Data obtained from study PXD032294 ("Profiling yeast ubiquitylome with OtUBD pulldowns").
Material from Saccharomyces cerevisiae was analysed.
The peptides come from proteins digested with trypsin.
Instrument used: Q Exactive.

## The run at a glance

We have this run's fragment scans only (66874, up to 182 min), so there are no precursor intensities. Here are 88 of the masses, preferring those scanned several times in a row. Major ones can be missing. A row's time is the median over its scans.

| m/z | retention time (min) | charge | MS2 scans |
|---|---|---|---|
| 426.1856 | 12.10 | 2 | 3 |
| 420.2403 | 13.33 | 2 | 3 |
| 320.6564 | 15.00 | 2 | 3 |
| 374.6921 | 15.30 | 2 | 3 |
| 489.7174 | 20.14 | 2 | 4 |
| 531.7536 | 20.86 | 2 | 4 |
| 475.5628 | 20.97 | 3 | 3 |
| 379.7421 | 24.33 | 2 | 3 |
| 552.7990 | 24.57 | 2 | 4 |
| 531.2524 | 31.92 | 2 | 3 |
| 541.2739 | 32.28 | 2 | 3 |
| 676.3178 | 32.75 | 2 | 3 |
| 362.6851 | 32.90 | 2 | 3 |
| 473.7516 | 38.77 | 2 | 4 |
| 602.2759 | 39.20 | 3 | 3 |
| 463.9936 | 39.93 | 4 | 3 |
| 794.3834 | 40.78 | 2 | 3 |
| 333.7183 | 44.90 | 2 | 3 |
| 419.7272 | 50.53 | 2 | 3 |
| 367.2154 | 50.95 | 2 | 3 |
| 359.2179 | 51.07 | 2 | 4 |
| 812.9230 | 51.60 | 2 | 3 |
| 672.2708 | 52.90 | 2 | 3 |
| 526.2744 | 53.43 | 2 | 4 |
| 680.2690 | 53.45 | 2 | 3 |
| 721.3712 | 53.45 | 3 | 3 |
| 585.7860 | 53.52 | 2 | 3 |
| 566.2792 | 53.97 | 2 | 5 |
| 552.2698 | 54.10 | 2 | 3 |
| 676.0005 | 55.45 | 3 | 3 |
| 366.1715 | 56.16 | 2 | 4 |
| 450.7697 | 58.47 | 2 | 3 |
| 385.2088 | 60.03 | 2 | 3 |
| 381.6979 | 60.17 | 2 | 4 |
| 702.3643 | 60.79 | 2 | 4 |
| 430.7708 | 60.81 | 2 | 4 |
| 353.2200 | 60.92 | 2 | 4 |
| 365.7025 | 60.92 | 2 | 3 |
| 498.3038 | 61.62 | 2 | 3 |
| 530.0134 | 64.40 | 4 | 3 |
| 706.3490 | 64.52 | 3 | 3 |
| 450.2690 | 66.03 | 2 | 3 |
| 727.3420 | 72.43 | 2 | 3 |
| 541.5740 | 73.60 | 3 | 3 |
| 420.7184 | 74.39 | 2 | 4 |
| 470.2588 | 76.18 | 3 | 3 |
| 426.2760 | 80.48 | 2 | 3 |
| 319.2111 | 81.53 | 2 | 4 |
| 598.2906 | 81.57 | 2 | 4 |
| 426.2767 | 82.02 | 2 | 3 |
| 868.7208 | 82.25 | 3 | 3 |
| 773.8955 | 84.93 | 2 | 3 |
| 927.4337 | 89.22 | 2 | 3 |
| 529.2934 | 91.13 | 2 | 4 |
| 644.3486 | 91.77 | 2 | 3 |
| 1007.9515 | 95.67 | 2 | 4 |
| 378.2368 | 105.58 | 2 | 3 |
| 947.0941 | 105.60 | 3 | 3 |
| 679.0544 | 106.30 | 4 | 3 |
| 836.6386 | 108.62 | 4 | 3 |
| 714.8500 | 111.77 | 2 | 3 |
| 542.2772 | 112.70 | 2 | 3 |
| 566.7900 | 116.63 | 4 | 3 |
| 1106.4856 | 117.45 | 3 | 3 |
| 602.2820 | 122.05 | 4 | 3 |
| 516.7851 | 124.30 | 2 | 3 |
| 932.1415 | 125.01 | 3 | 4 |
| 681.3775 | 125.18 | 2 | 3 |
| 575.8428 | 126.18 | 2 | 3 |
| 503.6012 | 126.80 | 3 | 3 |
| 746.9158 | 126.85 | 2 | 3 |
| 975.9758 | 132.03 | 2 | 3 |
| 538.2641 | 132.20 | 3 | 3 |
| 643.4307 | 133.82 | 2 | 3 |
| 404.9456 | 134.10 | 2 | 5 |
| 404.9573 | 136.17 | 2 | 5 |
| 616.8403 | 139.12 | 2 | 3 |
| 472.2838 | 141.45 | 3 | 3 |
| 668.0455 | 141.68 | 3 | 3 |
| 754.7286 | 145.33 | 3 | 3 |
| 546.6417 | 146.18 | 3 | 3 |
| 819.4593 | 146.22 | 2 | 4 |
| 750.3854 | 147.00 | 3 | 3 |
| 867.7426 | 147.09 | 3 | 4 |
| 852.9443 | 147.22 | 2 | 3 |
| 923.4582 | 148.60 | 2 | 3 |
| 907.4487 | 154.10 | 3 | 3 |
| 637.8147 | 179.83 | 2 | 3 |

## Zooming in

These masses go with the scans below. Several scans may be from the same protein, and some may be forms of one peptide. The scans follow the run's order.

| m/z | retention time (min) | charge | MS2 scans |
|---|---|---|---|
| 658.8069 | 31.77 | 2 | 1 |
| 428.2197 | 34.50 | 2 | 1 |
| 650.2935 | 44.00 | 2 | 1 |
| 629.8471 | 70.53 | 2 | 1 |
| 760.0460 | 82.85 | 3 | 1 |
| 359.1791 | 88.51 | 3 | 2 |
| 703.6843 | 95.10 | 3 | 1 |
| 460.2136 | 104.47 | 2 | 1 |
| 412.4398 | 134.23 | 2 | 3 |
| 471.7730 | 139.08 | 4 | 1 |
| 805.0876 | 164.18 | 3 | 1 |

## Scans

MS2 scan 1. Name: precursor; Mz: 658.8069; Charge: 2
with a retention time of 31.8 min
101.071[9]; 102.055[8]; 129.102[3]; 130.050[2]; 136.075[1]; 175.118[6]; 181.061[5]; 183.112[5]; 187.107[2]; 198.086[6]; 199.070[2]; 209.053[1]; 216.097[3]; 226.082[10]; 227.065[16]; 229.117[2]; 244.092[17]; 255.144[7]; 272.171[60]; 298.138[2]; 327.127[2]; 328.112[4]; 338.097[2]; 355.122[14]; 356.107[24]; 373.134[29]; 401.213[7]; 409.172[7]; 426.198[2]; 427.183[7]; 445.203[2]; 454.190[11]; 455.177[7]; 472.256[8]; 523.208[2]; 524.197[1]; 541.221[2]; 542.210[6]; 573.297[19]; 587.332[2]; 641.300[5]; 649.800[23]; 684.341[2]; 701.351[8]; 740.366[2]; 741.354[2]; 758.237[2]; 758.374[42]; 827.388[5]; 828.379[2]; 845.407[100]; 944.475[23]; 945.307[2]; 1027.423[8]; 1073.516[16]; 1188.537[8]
Identified fragments:
101.07,a1
102.06,imm(E)
175.12,y1
187.11,int VS
216.10,a2
226.08,b2-H2O
227.07,b2-NH3
229.12,int EV
244.09,b2
255.14,y2-NH3
272.17,y2
298.14,int AEP
355.12,b3-H2O
356.11,b3-NH3
373.13,b3
401.21,y3
454.19,b4-H2O
455.18,b4-NH3
541.22,b5-H2O
542.21,b5-NH3
573.30,y5
649.80,precursor-H2O++
701.35,y6
740.37,y7-H2O
741.35,y7-NH3
758.37,y7
828.38,y8-NH3
845.41,y8
944.48,y9
1027.42,b10-H2O
1073.52,y10
1188.54,y11
Candidate sequences:
- QDEVSGQTAEPR	secure
Source protein: Valine/tyrosine/tryptophan amino-acid permease 1 (TAT1, P38085)

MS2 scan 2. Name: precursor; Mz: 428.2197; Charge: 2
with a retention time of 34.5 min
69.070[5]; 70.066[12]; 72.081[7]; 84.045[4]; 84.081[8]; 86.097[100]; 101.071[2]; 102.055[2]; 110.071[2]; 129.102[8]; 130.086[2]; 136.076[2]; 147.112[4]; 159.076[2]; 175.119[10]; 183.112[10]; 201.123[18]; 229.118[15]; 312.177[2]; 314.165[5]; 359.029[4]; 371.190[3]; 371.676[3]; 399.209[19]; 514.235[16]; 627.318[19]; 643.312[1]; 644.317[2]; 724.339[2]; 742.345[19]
Identified fragments:
86.10,imm(L/I)
110.07,imm(H)
175.12,y1
201.12,a2
229.12,b2
312.18,y2
314.17,y5++
371.68,y6++
399.21,y3
514.24,y4
627.32,y5
724.34,y6-H2O
742.35,y6
Candidate sequences:
- IDLDSHR	secure
Source protein: Valine/tyrosine/tryptophan amino-acid permease 1 (TAT1, P38085) (or a close relative)

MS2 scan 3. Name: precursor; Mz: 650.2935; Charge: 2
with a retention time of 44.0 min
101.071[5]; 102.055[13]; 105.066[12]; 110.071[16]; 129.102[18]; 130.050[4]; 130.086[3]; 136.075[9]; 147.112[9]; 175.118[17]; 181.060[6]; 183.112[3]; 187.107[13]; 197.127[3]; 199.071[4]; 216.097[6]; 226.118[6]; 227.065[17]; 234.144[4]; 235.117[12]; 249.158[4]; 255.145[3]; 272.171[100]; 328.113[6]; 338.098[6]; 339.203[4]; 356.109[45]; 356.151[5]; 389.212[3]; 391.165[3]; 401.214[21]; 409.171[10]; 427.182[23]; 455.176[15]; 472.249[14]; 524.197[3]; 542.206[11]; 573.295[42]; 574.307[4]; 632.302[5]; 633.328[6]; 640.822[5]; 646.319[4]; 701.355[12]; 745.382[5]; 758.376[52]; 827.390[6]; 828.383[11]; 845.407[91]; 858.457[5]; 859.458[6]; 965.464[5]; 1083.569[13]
Compared with scan 1, the neutral mass is about 17.03 Da lighter. The peaks in common include that scan's y1, y2, y3, y5, y6, y7 and y8. Shifted by that mass: that scan's b2 to 227.07, b3 to 356.11.
Identified fragments:
101.07,imm(Q)
102.06,imm(E)
175.12,y1
187.11,int VS
199.07,a2
227.07,b2
255.15,y2-NH3
272.17,y2
328.11,a3
338.10,b3-H2O
356.11,b3
401.21,y3
427.18,a4
455.18,b4
472.25,y4
524.20,b5-H2O
542.21,b5
573.30,y5
701.36,y6
758.38,y7
827.39,y8-H2O
828.38,y8-NH3
845.41,y8
Candidate sequences:
- [Gln->pyro-Glu]-QDEVSGQTAEPR	secure
Source protein: Valine/tyrosine/tryptophan amino-acid permease 1 (TAT1, P38085)
Likely co-fragmented peptide: SQPQIIQDNQK (2+, m/z 649.84): y1 147.11, b2 216.10, y3 389.21, y5 632.30, y6 745.38, y9 1083.57

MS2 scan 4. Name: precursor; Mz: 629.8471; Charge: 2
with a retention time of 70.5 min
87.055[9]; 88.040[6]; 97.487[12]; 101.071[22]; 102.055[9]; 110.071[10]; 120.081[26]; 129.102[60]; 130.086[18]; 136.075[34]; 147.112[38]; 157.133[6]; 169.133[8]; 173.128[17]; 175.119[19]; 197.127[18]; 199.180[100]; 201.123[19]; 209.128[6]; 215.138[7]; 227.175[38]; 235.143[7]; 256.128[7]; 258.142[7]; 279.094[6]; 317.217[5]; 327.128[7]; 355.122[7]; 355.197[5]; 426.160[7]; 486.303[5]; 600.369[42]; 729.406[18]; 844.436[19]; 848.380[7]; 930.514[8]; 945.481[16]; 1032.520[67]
Identified fragments:
88.04,imm(D)
102.06,imm(E)
129.10,y1-H2O
130.09,y1-NH3
147.11,y1
173.13,int LS-CO
199.18,a2
201.12,int LS
227.18,b2
256.13,int PSA
258.14,int SAV
355.20,int PSAV
600.37,y6
729.41,y7
844.44,y8
945.48,y9
1032.52,y10
Candidate sequences:
- LLSTDEPSAVVK	secure
Source protein: F-box protein HRT3 (HRT3, Q12347)

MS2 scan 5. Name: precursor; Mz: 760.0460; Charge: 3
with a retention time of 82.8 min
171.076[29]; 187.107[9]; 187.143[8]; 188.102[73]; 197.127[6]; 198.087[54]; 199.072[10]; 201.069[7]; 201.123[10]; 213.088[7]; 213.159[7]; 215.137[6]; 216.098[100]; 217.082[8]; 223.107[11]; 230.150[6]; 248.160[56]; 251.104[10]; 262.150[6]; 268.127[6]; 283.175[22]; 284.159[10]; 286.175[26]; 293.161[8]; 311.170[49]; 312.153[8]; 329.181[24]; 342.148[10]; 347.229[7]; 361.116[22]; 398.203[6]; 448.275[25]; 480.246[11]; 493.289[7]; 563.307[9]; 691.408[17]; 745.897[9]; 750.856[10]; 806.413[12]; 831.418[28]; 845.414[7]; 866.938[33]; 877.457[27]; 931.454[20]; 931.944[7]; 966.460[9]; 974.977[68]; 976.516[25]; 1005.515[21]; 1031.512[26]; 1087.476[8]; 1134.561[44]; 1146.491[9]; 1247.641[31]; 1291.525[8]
Identified fragments: -
Candidate sequences: no reliable match

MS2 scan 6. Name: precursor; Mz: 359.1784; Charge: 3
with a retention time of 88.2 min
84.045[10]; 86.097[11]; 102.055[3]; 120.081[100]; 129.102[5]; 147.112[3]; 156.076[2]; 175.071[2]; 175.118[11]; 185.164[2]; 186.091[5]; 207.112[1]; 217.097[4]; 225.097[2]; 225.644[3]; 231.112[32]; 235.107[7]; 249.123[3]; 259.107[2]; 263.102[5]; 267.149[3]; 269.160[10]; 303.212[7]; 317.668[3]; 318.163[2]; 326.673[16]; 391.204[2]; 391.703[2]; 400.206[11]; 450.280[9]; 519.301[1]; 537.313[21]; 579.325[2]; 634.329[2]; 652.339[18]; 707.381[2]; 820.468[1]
Identified fragments:
84.05,imm(E-H2O)
102.06,a1
120.08,imm(F)
175.12,y1
207.11,int SF-CO
217.10,int SF-H2O
225.64,y3++
235.11,int SF
249.12,a2
259.11,b2-H2O
263.10,int FD
269.16,y4++
303.21,y2
317.67,y5-H2O++
318.16,y5-NH3++
326.67,y5++
391.20,y6-H2O++
400.21,y6++
450.28,y3
519.30,y4-H2O
537.31,y4
634.33,y5-H2O
652.34,y5
Candidate sequences:
- EFFDSFKR	secure
Source protein: Valine/tyrosine/tryptophan amino-acid permease 1 (TAT1, P38085)

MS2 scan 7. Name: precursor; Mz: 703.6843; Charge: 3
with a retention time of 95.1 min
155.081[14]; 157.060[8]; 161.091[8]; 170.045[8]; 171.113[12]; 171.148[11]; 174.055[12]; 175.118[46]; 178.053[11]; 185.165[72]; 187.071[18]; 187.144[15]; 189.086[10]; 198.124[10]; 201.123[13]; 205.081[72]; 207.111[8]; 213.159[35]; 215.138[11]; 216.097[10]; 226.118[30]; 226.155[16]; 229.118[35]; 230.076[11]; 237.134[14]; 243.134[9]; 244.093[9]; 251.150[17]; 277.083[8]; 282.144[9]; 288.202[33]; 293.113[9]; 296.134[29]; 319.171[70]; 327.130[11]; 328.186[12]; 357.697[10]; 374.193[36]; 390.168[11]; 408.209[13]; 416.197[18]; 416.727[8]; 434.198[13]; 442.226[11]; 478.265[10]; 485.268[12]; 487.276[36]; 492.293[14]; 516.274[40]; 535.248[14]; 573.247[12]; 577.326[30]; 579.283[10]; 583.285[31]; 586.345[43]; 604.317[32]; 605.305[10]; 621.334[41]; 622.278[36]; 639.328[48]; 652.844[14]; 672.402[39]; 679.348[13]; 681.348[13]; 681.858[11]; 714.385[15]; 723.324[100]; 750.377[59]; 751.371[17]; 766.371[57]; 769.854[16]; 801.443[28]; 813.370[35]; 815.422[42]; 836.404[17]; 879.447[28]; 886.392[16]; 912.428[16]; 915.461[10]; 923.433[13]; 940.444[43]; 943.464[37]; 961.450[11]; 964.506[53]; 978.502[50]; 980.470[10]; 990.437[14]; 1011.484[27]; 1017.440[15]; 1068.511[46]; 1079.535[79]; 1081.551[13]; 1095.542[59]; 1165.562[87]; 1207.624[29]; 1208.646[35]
Identified fragments:
175.12,y1
288.20,y2
296.13,b3
357.70,y6++
577.33,y5
714.39,y6
886.39,b8
978.50,y8
1017.44,b9
Candidate sequences:
- TGHYQEAVMLYTHTTSLR at M+1	probable
Source protein: Conserved oligomeric Golgi complex subunit 8 (COG8, Q04632)

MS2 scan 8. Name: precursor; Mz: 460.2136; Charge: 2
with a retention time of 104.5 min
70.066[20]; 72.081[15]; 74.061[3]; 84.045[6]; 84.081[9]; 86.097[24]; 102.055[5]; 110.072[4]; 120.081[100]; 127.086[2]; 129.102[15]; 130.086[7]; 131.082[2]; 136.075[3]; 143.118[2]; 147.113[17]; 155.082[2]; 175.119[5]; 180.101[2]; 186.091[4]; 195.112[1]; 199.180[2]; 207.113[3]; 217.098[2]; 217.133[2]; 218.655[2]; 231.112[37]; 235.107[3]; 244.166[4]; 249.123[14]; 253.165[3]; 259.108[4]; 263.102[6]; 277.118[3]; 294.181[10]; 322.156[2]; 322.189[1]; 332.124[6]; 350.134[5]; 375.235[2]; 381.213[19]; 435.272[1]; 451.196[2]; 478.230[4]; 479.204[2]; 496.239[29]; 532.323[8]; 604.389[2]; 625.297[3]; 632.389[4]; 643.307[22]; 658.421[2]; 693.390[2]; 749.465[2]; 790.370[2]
Compared with scan 6, this peptide measures about 156.10 Da lighter. Shifted by that mass, divided by the ion's charge: scan 6's y2 to 147.11 (y1 here), y3 to 294.18 (y2 here), y4 to 381.21 (y3 here), y5 to 496.24 (y4 here), y6++ to 322.16 (y5++ here).
Identified fragments:
84.05,imm(E-H2O)
84.08,imm(K-NH3)
102.06,a1
120.08,imm(F)
129.10,y1-H2O
130.09,y1-NH3
147.11,y1
207.11,int SF-CO
217.10,int SF-H2O
235.11,int SF
249.12,a2
259.11,b2-H2O
263.10,int FD
277.12,b2
294.18,y2
322.16,y5++
332.12,int FDS-H2O
350.13,int FDS
381.21,y3
478.23,y4-H2O
496.24,y4
625.30,y5-H2O
643.31,y5
790.37,y6
Candidate sequences:
- EFFDSFK	secure
Source protein: Valine/tyrosine/tryptophan amino-acid permease 1 (TAT1, P38085)

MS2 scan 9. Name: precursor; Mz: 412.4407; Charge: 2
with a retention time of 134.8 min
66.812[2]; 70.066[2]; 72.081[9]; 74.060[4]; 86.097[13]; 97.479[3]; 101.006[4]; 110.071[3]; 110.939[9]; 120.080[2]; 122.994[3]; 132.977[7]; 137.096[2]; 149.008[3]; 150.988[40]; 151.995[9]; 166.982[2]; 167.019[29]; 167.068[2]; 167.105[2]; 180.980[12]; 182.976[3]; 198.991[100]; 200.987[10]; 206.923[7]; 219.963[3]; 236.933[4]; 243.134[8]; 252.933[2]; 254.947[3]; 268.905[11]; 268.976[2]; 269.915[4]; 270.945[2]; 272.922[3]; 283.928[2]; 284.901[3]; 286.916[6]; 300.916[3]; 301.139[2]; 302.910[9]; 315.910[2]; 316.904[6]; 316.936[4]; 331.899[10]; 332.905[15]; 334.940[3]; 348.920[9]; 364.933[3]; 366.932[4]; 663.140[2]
Identified fragments: -
Candidate sequences: no peptide assigned

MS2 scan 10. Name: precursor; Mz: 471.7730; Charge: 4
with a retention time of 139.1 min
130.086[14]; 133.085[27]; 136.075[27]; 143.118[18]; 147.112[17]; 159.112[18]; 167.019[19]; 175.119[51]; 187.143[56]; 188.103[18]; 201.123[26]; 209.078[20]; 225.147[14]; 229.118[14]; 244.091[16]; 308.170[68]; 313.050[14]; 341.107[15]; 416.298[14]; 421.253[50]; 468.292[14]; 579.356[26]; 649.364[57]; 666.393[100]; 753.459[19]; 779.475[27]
Identified fragments:
136.08,imm(Y)
143.12,a2
175.12,y1
201.12,int LS
229.12,int ID
308.17,b3
416.30,y3
421.25,b4
579.36,y4
649.36,b6
666.39,y5
779.48,y6
Candidate sequences:
- GIHIIDLNQTLSYLKR	secure
Source protein: Small ribosomal subunit protein uS2m (MRP4, P32902)

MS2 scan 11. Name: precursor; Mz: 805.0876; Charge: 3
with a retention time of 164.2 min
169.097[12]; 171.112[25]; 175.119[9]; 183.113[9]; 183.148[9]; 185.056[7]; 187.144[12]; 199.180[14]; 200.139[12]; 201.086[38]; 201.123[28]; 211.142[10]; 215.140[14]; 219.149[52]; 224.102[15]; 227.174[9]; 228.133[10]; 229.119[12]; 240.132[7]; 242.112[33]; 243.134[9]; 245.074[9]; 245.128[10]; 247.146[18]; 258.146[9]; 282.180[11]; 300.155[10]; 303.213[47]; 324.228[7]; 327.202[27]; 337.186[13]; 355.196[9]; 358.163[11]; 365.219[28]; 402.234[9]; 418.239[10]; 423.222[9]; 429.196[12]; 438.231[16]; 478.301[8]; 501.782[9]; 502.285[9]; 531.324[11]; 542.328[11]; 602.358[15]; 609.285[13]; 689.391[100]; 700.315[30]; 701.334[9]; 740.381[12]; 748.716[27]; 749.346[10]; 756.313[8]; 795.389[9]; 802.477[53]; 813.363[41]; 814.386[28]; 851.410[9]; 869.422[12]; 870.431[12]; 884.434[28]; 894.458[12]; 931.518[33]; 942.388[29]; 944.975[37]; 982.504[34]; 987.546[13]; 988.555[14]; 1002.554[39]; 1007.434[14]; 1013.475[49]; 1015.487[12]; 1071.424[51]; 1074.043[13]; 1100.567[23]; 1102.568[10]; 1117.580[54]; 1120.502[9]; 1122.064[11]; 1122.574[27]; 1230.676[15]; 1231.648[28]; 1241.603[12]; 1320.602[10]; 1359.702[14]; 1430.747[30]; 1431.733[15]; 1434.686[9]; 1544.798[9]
Identified fragments:
171.11,b2
224.10,int PGS-H2O
240.13,int GSI-H2O
242.11,int PGS
258.15,int GSI
300.16,int DIA
303.21,y2
355.20,int PGSI
358.16,int EDI
418.24,y3
429.20,int EDIA
501.78,y9++
502.29,y9++ M+1
531.32,y4
602.36,y5
689.39,y6
802.48,y7
894.46,y16++
931.52,y8
944.98,y17++
1002.55,y9
1117.58,y10
1122.06,y21++
1122.57,y21++ M+1
1230.68,y11
1359.70,y12
1430.75,y13
Candidate sequences:
- AVPGSITEDIAEIDAELSALDRK	secure
Source protein: Conserved oligomeric Golgi complex subunit 8 (COG8, Q04632)

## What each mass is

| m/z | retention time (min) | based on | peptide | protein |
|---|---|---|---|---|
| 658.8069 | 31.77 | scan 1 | QDEVSGQTAEPR | TAT1 |
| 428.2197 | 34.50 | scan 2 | IDLDSHR | TAT1 (or a close relative) |
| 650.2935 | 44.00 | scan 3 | [Gln->pyro-Glu]-QDEVSGQTAEPR | TAT1 |
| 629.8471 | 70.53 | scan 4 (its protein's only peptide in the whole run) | LLSTDEPSAVVK | HRT3 (rests on one peptide) |
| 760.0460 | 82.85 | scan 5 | unknown | - |
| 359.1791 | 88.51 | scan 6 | EFFDSFKR | TAT1 |
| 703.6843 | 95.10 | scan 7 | TGHYQEAVMLYTHTTSLR at M+1 | COG8 |
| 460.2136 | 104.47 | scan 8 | EFFDSFK | TAT1 |
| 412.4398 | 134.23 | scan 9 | unknown | - |
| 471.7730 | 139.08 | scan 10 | GIHIIDLNQTLSYLKR | MRP4 |
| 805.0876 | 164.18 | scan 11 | AVPGSITEDIAEIDAELSALDRK | COG8 |

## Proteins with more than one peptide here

- Scans 1, 2, 3, 6 and 8: 4 peptides of Valine/tyrosine/tryptophan amino-acid permease 1 (TAT1, P38085). These scans cover residues 40-51, 65-72 and 564-570 of its 619 residues. 1 of the peptides could also come from a close relative.
- Scans 7 and 11: 2 peptides of Conserved oligomeric Golgi complex subunit 8 (COG8, Q04632). These scans cover residues 44-66 and 213-230 of its 607 residues.